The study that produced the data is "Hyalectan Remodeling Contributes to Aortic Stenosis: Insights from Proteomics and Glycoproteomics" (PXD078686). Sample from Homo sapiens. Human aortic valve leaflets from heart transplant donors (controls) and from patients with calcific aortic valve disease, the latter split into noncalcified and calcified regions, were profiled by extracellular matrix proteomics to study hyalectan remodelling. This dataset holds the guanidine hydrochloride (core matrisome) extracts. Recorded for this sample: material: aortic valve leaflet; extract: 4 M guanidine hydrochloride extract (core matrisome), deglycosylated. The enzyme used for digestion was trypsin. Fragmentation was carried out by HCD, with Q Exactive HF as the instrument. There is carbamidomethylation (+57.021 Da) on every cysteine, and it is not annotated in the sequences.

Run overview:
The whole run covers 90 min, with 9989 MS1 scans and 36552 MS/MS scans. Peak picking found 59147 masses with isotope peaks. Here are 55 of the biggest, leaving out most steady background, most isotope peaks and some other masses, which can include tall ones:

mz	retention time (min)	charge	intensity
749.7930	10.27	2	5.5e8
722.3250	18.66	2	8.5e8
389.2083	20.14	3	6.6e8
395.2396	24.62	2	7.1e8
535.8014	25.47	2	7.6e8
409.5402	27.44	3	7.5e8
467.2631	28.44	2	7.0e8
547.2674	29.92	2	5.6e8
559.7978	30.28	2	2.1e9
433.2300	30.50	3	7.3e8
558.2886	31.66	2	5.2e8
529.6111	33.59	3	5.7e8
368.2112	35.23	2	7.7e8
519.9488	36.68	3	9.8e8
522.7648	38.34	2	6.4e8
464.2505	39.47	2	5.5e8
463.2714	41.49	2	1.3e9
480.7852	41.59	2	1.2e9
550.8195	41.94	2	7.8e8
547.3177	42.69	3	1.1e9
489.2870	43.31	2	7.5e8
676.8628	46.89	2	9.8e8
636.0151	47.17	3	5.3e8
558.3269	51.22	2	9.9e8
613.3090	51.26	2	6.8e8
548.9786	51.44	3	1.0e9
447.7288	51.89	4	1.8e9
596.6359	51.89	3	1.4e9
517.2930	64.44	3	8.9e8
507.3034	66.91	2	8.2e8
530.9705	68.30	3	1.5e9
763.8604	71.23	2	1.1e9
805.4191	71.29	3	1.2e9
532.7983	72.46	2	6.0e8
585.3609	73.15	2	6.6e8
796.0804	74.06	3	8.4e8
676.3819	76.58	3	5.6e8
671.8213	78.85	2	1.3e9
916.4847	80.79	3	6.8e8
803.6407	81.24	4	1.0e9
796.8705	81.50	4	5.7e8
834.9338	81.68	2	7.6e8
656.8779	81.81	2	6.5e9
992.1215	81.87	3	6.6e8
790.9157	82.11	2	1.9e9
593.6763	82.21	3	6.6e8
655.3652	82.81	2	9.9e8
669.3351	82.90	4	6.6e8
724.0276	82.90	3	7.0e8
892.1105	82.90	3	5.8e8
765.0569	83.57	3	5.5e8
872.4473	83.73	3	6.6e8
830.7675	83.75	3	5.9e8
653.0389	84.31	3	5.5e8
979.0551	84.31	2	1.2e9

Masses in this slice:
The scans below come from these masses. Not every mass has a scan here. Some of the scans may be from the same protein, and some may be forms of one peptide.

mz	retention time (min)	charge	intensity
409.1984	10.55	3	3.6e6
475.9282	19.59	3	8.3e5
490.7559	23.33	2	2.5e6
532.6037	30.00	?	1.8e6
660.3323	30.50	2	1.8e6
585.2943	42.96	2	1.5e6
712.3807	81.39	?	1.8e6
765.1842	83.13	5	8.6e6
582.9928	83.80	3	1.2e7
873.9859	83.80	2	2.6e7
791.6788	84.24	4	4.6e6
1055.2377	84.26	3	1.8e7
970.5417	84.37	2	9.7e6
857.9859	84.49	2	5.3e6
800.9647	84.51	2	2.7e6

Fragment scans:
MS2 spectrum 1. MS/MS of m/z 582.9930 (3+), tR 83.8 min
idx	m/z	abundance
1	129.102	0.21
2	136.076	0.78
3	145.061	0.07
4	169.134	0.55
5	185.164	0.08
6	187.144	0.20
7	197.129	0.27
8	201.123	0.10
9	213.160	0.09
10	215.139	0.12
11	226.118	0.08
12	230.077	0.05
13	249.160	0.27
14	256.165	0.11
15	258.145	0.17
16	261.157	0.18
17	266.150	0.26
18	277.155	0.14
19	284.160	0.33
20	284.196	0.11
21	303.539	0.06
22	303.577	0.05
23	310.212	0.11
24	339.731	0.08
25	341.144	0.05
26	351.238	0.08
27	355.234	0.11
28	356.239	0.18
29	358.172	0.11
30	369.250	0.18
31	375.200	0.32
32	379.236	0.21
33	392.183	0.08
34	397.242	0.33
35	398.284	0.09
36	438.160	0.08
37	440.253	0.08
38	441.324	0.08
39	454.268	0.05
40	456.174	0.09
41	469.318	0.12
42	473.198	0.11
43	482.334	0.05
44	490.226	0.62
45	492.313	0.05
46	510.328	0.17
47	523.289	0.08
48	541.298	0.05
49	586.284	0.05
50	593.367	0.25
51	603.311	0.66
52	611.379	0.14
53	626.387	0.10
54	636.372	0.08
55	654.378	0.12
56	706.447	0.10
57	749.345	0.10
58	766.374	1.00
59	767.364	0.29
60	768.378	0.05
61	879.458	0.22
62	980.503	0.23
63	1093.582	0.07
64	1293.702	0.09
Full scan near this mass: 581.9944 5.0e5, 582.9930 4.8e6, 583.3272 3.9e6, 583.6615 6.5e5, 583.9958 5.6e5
Candidate: SGLPVSLLTLYLDNNK [0.99]
From: Lumican (LUM, P51884)
Assigned peaks:
  129.102 y1-H2O
  136.076 imm. Y
  145.061 b2
  169.134 PV-CO internal
  187.144 LT-CO internal
  197.129 PV internal
  201.123 SL internal
  215.139 LT internal
  230.077 DN internal
  249.160 LY-CO internal
  258.145 b3
  261.157 y2
  266.150 PVS-H2O internal
  277.155 LY internal
  284.160 PVS internal
  310.212 LPV internal
  358.172 y3-NH3
  375.200 y3
  392.183 YLD internal
  397.242 LPVS internal
  454.268 b5
  473.198 y4-NH3
  490.226 y4
  510.328 PVSLL internal
  523.289 b6-H2O
  541.298 b6
  586.284 y5-NH3
  603.311 y5
  611.379 PVSLLT internal
  626.387 a7
  636.372 b7-H2O
  654.378 b7
  749.345 y6-NH3
  766.374 y6
  879.458 y7
  980.503 y8
  1093.582 y9
  1293.702 y11

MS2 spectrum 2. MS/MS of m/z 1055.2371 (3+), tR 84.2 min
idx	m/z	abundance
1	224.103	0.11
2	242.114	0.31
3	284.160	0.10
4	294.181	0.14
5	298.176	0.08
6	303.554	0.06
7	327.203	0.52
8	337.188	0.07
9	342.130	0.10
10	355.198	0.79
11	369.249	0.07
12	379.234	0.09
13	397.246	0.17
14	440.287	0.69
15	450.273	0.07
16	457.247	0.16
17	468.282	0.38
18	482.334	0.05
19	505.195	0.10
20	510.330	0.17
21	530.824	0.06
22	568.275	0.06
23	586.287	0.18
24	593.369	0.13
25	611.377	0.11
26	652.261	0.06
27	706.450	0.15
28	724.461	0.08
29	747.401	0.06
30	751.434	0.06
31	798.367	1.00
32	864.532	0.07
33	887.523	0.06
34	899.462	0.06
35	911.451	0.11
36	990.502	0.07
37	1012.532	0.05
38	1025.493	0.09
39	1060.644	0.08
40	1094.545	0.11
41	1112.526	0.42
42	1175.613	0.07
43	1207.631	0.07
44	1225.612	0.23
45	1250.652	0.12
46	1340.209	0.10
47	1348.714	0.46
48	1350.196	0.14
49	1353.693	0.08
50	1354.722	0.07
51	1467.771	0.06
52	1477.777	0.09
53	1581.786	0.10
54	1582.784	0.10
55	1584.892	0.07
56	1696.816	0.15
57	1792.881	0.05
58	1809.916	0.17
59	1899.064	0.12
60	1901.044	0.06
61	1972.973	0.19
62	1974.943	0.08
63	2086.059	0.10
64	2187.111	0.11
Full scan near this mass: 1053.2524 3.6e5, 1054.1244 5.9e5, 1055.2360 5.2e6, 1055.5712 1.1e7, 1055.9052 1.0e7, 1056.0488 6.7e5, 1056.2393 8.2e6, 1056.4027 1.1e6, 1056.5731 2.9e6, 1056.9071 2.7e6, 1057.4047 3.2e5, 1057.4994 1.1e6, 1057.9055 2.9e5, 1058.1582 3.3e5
Candidate: LPSGLPVSLLTLYLDNNKISNIPDEYFK [0.99]
From: Lumican (LUM, P51884)
Assigned peaks:
  224.103 PSG-H2O internal
  242.114 PSG internal
  284.160 PVS internal
  294.181 y2
  298.176 b3
  327.203 a4
  337.188 b4-H2O
  342.130 PDE internal
  355.198 b4
  397.246 LPVS internal
  440.287 a5
  450.273 b5-H2O
  457.247 y3
  468.282 b5
  505.195 PDEY internal
  510.330 PVSLL internal
  568.275 y4-H2O
  586.287 y4
  611.377 PVSLLT internal
  652.261 PDEYF internal
  751.434 b8
  798.367 y6
  911.451 y7
  1025.493 y8
  1060.644 b11-H2O
  1112.526 y9
  1225.612 y10
  1250.652 y21(2+)
  1340.209 y23-NH3(2+)
  1348.714 y23(2+)
  1353.693 y11
  1581.786 y13
  1582.784 y13 M+1
  1696.816 y14
  1792.881 y15-NH3
  1809.916 y15
  1972.973 y16
  2086.059 y17
  2187.111 y18

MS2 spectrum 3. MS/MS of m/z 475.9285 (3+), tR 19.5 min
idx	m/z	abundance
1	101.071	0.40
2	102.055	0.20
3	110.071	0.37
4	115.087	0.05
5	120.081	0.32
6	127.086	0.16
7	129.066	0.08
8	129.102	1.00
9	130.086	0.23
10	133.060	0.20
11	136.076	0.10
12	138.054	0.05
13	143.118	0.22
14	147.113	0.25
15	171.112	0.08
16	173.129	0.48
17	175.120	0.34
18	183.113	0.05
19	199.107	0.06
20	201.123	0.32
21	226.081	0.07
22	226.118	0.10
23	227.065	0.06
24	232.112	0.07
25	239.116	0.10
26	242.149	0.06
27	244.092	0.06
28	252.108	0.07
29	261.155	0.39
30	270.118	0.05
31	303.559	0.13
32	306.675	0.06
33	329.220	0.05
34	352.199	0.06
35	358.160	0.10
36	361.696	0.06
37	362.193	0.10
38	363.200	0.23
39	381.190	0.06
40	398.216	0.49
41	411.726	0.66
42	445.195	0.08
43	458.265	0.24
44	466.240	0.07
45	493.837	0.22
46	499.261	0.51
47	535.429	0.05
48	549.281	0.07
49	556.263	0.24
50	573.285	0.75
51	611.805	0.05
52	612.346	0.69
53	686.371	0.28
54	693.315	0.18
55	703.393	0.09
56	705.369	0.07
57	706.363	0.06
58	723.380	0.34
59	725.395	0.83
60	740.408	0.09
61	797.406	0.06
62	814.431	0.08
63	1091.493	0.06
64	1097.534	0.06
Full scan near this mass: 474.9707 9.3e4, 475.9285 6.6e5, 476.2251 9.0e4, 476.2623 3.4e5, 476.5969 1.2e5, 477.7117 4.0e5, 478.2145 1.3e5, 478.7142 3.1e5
Candidate: KSLEDLQLTHNK [0.99]
From: Lumican (LUM, P51884)
Assigned peaks:
  101.071 imm. Q
  102.055 imm. E
  110.071 imm. H
  129.102 y1-H2O
  130.086 y1-NH3
  147.113 y1
  173.129 SL-CO internal
  183.113 SL-H2O internal
  199.107 b2-NH3
  201.123 SL internal
  239.116 TH internal
  242.149 LQ internal
  252.108 HN internal
  261.155 y2
  306.675 y5(2+)
  329.220 b3
  352.199 LTH internal
  358.160 LED internal
  361.696 y6-H2O(2+)
  362.193 y6-NH3(2+)
  381.190 y3-NH3
  398.216 y3
  445.195 SLED internal
  458.265 b4
  466.240 LTHN internal
  499.261 y4
  549.281 y9(2+)
  556.263 b5-NH3
  573.285 b5
  612.346 y5
  686.371 b6
  723.380 y6-NH3
  740.408 y6
  797.406 b7-NH3
  814.431 b7

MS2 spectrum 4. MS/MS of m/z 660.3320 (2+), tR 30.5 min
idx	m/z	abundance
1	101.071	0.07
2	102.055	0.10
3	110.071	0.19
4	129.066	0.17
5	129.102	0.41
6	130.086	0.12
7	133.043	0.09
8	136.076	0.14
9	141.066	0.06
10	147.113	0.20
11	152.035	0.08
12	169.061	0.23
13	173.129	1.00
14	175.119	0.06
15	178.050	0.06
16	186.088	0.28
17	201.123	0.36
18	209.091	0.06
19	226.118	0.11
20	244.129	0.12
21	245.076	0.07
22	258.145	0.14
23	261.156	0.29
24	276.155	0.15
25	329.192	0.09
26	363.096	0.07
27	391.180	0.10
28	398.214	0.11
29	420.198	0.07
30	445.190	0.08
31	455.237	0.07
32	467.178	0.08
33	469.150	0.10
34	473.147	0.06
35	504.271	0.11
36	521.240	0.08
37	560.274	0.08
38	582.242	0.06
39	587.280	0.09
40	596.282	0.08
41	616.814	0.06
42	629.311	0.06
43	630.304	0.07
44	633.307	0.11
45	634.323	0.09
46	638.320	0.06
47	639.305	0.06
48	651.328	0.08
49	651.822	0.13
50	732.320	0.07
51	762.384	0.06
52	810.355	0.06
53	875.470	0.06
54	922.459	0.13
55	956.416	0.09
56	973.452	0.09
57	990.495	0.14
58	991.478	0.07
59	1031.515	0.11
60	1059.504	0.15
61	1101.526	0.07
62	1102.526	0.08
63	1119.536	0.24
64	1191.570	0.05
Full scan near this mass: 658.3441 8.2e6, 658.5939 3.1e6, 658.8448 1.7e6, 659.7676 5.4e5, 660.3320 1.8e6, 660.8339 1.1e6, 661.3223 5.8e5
Candidate: unidentified

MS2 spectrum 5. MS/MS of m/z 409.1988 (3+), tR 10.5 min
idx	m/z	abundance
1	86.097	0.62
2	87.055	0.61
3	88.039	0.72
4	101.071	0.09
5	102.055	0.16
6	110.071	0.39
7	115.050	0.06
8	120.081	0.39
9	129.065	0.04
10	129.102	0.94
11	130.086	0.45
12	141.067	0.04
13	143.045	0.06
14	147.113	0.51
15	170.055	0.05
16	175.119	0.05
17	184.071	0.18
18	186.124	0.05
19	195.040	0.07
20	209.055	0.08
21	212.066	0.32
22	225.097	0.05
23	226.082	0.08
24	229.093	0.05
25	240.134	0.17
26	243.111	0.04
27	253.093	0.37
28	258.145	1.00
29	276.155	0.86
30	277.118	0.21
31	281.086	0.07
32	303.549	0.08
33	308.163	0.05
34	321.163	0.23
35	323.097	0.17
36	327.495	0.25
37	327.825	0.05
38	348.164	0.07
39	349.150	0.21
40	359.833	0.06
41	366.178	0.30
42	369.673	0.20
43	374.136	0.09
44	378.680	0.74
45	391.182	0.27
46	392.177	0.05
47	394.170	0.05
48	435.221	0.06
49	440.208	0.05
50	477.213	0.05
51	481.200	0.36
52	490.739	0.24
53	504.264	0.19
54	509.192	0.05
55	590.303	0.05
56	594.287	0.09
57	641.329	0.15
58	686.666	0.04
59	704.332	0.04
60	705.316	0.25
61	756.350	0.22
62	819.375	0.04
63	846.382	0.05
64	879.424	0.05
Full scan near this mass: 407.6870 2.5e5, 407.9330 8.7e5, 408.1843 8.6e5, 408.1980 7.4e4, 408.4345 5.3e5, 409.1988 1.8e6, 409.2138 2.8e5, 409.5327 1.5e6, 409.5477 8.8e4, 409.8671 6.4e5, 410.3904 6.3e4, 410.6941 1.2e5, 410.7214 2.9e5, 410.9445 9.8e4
Candidate: NNQIDHIDEK [0.99]
From: Lumican (LUM, P51884)
Assigned peaks:
  86.097 imm. L/I
  87.055 a1
  88.039 imm. D
  101.071 imm. Q
  102.055 imm. E
  110.071 imm. H
  129.102 y1-H2O
  130.086 y1-NH3
  147.113 y1
  212.066 b2-NH3
  225.097 DH-CO internal
  229.093 b2
  243.111 NQ internal
  253.093 DH internal
  258.145 y2-H2O
  276.155 y2
  321.163 y5(2+)
  366.178 IDH internal
  369.673 y6-H2O(2+)
  378.680 y6(2+)
  391.182 y3
  435.221 y7(2+)
  481.200 DHID internal
  490.739 y8-NH3(2+)
  504.264 y4
  641.329 y5
  756.350 y6

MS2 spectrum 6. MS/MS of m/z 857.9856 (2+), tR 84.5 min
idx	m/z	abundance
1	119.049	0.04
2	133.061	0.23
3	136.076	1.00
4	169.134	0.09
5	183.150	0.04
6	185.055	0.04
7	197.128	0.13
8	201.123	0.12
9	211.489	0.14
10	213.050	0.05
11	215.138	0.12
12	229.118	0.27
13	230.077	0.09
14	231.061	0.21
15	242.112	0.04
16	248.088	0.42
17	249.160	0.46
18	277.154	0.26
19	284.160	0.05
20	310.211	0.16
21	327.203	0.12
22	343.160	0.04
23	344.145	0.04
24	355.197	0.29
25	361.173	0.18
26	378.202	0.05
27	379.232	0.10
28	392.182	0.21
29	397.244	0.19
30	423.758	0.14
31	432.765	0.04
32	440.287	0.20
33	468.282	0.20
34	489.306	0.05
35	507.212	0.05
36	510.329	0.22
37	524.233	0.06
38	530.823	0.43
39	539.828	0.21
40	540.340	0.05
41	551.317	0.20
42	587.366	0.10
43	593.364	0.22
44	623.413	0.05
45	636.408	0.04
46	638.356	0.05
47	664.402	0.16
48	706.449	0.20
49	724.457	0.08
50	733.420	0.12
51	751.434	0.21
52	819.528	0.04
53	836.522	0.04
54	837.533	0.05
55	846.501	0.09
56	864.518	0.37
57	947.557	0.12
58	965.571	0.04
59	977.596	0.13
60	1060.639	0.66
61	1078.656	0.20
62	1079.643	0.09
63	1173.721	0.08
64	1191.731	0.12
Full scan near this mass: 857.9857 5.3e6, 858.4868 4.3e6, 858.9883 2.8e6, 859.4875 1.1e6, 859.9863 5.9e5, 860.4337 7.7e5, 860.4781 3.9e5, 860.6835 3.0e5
Against scan 2, this peptide measures about 1448.73 Da lighter. The peaks in common include scan 2's b4, b5 and b8. Shifted by that mass: scan 2's y14 to 248.088 (y2 here), y16 to 524.233 (y4 here).
Candidate: LPSGLPVSLLTLYLDN [0.98]
From: Lumican (LUM, P51884)
Assigned peaks:
  133.061 y1
  136.076 imm. Y
  169.134 PV-CO internal
  183.150 a2
  197.128 PV internal
  201.123 SL internal
  215.138 LT internal
  229.118 LD internal
  230.077 y2-H2O
  231.061 y2-NH3
  242.112 PSG internal
  248.088 y2
  249.160 LY-CO internal
  277.154 LY internal
  284.160 PVS internal
  310.211 LPV internal
  327.203 a4
  343.160 y3-H2O
  344.145 y3-NH3
  355.197 b4
  361.173 y3
  378.202 TLY internal
  392.182 YLD internal
  397.244 LPVS internal
  440.287 a5
  468.282 b5
  507.212 y4-NH3
  510.329 PVSLL internal
  524.233 y4
  551.317 PSGLPV internal
  636.408 a7
  664.402 b7
  733.420 b8-H2O
  751.434 b8
  836.522 a9
  846.501 b9-H2O
  864.518 b9
  977.596 b10
  1060.639 b11-H2O
  1078.656 b11
  1173.721 b12-H2O
  1191.731 b12

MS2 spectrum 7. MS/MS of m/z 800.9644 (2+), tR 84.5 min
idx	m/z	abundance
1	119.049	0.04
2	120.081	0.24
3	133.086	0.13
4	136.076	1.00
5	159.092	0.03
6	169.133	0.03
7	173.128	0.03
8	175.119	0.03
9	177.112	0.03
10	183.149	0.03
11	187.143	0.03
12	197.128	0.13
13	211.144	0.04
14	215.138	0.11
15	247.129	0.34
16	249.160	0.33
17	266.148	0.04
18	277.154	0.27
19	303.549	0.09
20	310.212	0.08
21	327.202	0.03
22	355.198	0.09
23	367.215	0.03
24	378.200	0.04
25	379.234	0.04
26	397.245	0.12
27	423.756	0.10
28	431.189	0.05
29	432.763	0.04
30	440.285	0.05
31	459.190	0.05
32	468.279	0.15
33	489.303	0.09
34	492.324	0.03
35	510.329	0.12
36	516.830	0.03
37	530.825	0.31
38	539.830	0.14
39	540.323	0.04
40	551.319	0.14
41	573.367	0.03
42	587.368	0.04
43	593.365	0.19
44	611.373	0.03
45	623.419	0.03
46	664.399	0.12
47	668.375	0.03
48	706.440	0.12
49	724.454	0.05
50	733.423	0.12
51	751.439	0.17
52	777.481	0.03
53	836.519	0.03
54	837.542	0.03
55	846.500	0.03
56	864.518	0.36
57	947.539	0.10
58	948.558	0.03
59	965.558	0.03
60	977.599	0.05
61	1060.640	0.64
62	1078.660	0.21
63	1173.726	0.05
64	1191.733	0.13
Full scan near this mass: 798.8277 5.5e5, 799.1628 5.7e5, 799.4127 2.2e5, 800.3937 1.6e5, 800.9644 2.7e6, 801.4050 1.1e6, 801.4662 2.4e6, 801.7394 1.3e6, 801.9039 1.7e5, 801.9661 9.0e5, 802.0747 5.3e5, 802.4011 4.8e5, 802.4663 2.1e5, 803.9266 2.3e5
Compared with scan 6, this peptide measures about 114.04 Da lighter. The two peak together, so the shorter may have broken off the longer in the ion source. Recurring here: scan 6's b4, b5, b7, b8, b9, b10, b11 and b12. Moved by the same mass: that scan's y3 to 247.129 (y2 here).
Candidate: LPSGLPVSLLTLYLD [0.98]
From: Lumican (LUM, P51884)
Assigned peaks:
  136.076 imm. Y
  169.133 PV-CO internal
  183.149 a2
  187.143 LT-CO internal
  197.128 PV internal
  211.144 b2
  215.138 LT internal
  247.129 y2
  249.160 LY-CO internal
  277.154 LY internal
  310.212 LPV internal
  327.202 a4
  355.198 b4
  378.200 TLY internal
  397.245 LPVS internal
  440.285 a5
  468.279 b5
  510.329 PVSLL internal
  551.319 PSGLPV internal
  611.373 PVSLLT internal
  664.399 b7
  733.423 b8-H2O
  751.439 b8
  836.519 a9
  846.500 b9-H2O
  864.518 b9
  977.599 b10
  1060.640 b11-H2O
  1078.660 b11
  1173.726 b12-H2O
  1191.733 b12

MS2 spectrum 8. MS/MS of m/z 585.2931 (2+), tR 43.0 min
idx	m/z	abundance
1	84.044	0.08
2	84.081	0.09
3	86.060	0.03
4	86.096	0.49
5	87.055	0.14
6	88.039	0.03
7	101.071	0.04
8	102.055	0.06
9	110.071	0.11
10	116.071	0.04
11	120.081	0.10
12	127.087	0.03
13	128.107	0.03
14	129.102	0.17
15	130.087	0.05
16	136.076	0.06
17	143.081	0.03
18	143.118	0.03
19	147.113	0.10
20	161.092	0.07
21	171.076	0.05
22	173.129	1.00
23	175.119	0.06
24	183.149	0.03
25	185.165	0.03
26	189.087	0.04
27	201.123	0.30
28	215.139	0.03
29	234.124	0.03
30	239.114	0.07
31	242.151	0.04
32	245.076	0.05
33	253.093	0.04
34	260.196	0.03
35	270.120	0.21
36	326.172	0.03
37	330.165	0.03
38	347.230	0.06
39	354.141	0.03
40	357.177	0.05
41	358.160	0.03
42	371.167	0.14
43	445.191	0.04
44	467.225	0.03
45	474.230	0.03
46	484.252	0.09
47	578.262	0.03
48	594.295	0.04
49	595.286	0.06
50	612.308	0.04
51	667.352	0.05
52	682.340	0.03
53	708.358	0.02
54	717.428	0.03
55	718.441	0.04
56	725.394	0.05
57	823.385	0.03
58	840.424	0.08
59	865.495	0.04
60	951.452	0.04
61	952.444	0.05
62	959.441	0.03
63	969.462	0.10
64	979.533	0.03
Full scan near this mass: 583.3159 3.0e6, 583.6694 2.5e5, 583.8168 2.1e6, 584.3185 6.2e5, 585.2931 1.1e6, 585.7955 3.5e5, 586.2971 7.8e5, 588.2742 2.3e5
Candidate: SLEDLQLTHN [0.99]
From: Lumican (LUM, P51884)
Assigned peaks:
  84.044 imm. E-H2O
  86.096 imm. L/I
  87.055 imm. N
  88.039 imm. D
  101.071 imm. Q
  102.055 imm. E
  110.071 imm. H
  173.129 a2
  201.123 b2
  215.139 LT internal
  239.114 TH internal
  242.151 LQ internal
  245.076 ED internal
  253.093 y2-NH3
  270.120 y2
  330.165 b3
  354.141 y3-NH3
  357.177 DLQ internal
  358.160 LED internal
  371.167 y3
  445.191 b4
  467.225 y4-NH3
  484.252 y4
  594.295 y5-H2O
  595.286 y5-NH3
  612.308 y5
  725.394 y6
  840.424 y7
  951.452 y8-H2O
  952.444 y8-NH3
  969.462 y8

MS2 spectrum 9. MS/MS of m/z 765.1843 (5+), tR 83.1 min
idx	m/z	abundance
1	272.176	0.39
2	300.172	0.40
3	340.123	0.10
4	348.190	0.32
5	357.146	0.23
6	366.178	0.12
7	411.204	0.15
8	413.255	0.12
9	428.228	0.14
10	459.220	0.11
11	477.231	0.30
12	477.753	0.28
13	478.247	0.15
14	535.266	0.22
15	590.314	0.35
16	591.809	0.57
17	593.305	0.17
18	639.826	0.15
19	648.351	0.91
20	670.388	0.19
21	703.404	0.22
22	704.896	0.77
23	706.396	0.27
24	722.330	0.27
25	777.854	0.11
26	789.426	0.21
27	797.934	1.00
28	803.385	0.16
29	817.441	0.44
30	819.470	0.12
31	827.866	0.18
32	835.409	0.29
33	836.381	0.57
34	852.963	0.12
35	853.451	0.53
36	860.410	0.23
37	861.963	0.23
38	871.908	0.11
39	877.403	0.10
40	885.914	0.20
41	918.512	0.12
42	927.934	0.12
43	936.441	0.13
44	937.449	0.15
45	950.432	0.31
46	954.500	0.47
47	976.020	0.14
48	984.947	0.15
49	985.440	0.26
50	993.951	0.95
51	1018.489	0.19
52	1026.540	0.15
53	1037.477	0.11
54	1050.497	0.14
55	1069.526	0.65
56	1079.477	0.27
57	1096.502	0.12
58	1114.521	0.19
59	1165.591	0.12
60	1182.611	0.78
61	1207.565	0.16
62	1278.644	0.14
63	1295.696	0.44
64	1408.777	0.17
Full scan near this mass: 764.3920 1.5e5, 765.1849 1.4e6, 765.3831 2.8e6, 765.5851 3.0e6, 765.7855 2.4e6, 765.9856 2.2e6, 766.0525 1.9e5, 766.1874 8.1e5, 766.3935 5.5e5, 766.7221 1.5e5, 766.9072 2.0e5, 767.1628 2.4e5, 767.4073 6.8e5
Candidate: NNQIDHIDEKAFEN(deam)VTDLQWLILDHNLLENSK as its M+2 isotope [0.75]; or NNQIDHIDEKAFENVTDLQWLILDHNLLENSK as its M+3 isotope [0.15]
From: Lumican (LUM, P51884)
Assigned peaks, taking the likeliest candidate:
  272.176 WL-CO internal
  300.172 WL internal
  340.123 b3-NH3
  348.190 y3
  366.178 IDH internal
  413.255 WLI internal
  428.228 LQW internal
  459.220 y4-H2O
  477.231 y4
  477.753 y8(2+)
  535.266 y9(2+)
  590.314 y5
  591.809 y10(2+)
  648.351 y11(2+)
  703.404 y6
  704.896 y12(2+)
  789.426 y13-NH3(2+)
  797.934 y13(2+)
  817.441 y7
  835.409 b7
  852.963 y14-H2O(2+)
  853.451 y14-NH3(2+)
  861.963 y14(2+)
  918.512 y15(2+)
  950.432 b8
  954.500 y8
  976.020 y16(2+)
  1026.540 y17(2+)
  1069.526 y9
  1079.477 b9
  1165.591 y10-NH3
  1182.611 y10
  1207.565 b10
  1295.696 y11
  1408.777 y12

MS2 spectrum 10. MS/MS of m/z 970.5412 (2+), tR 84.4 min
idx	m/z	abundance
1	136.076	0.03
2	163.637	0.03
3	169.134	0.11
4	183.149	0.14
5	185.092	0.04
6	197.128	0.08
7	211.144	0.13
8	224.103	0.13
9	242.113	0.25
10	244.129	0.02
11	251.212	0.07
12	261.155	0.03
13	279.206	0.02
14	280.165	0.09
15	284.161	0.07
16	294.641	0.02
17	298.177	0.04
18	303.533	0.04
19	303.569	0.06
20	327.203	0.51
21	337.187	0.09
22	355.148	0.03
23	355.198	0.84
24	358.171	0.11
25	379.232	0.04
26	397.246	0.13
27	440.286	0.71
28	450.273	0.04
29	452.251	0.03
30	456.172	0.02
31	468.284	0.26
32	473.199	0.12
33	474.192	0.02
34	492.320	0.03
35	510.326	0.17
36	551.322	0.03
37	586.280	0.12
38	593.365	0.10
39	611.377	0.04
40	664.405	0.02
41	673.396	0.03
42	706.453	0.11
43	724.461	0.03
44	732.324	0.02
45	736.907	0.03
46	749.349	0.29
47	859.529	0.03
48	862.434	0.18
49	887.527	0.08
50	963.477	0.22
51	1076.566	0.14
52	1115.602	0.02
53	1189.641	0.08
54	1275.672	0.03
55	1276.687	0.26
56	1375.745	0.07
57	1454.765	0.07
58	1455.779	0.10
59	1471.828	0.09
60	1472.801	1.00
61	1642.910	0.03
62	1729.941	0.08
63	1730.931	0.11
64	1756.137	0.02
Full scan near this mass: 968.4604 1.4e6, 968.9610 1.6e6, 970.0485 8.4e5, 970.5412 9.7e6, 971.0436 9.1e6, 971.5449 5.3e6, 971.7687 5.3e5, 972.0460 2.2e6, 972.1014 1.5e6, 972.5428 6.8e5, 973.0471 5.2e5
Against scan 6, this peptide measures about 225.11 Da heavier. Recurring here: scan 6's b4, b5 and b7. Shifted by that mass: that scan's y1 to 358.171 (y3 here), y2 to 473.199 (y4 here), y3 to 586.280 (y5 here), y4 to 749.349 (y6 here).
Candidate: LPSGLPVSLLTLYLDN(-nh3)NK [0.60]; or LPSGLPVSLLTLYLDNN(-nh3)K [0.15]
From: Lumican (LUM, P51884), if the peptide is right
Assigned peaks, taking the likeliest candidate:
  136.076 imm. Y
  169.134 PV-CO internal
  183.149 a2
  185.092 PS internal
  197.128 PV internal
  211.144 b2
  224.103 PSG-H2O internal
  242.113 PSG internal
  244.129 y2-NH3
  261.155 y2
  280.165 b3-H2O
  284.161 PVS internal
  298.177 b3
  327.203 a4
  337.187 b4-H2O
  355.198 b4
  358.171 y3
  397.246 LPVS internal
  440.286 a5
  450.273 b5-H2O
  452.251 PSGLP internal
  456.172 y4-NH3
  468.284 b5
  473.199 y4
  510.326 PVSLL internal
  551.322 PSGLPV internal
  586.280 y5
  611.377 PVSLLT internal
  664.405 b7
  732.324 y6-NH3
  736.907 y13(2+)
  749.349 y6
  862.434 y7
  963.477 y8
  1076.566 y9
  1189.641 y10
  1276.687 y11
  1375.745 y12
  1455.779 y13-NH3
  1472.801 y13
  1642.910 y15
  1729.941 y16
  1730.931 y16 M+1

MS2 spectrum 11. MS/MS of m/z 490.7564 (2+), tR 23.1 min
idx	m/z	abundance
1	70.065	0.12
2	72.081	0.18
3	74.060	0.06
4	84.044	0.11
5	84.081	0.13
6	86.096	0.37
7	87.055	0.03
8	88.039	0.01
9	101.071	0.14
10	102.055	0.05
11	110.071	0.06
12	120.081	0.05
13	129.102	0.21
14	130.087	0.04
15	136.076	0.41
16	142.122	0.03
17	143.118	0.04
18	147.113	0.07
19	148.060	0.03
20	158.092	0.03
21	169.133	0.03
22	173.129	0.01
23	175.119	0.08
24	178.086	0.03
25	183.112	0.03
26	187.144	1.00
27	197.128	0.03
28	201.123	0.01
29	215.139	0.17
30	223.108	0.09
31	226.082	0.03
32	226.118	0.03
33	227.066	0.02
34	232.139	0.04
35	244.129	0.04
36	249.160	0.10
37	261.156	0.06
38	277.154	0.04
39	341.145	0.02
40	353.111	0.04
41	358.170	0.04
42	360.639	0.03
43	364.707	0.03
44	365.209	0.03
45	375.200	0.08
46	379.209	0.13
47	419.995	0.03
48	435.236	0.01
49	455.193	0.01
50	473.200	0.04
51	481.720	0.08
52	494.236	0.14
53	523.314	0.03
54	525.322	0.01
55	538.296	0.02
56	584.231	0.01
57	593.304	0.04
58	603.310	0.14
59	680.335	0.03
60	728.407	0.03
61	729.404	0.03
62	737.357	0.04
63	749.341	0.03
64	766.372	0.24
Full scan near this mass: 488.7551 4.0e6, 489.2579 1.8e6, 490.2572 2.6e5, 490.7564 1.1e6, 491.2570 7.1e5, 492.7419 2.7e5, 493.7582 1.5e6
Compared with scan 1, this peptide measures about 766.46 Da lighter. Shared peaks include scan 1's y2, y3, y5 and y6.
Candidate: TLYLDNNK [0.99]
From: Lumican (LUM, P51884)
Assigned peaks:
  74.060 a1
  84.081 imm. K-NH3
  86.096 imm. L/I
  87.055 imm. N
  88.039 imm. D
  129.102 y1-H2O
  130.087 y1-NH3
  136.076 imm. Y
  147.113 y1
  187.144 a2
  197.128 b2-H2O
  215.139 b2
  244.129 y2-NH3
  249.160 LY-CO internal
  261.156 y2
  277.154 LY internal
  358.170 y3-NH3
  375.200 y3
  473.200 y4-NH3
  603.310 y5
  749.341 y6-NH3
  766.372 y6

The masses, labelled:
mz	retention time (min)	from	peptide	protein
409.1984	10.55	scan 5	NNQIDHIDEK	LUM
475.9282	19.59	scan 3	KSLEDLQLTHNK	LUM
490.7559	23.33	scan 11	TLYLDNNK	LUM
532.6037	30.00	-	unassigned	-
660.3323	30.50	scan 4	unassigned	-
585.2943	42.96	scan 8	SLEDLQLTHN	LUM
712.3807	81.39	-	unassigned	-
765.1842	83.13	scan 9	NNQIDHIDEKAFEN(deam)VTDLQWLILDHNLLENSK as its M+2 isotope (uncertain)	LUM
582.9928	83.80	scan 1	SGLPVSLLTLYLDNNK	LUM
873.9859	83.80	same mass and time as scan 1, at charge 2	SGLPVSLLTLYLDNNK	LUM
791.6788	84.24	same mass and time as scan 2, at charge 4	LPSGLPVSLLTLYLDNNKISNIPDEYFK	LUM
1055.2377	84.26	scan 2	LPSGLPVSLLTLYLDNNKISNIPDEYFK	LUM
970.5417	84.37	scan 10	LPSGLPVSLLTLYLDN(-nh3)NK (uncertain)	LUM, if the peptide is right
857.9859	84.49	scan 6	LPSGLPVSLLTLYLDN	LUM
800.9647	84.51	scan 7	LPSGLPVSLLTLYLD	LUM

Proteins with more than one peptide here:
- Scans 1, 2, 3, 5, 6, 7, 8, 9 and 11: 9 peptides of Lumican (LUM, P51884). These scans cover residues 75-106, 137-148 and 199-226 of its 338 residues. Scan 10 may belong here too.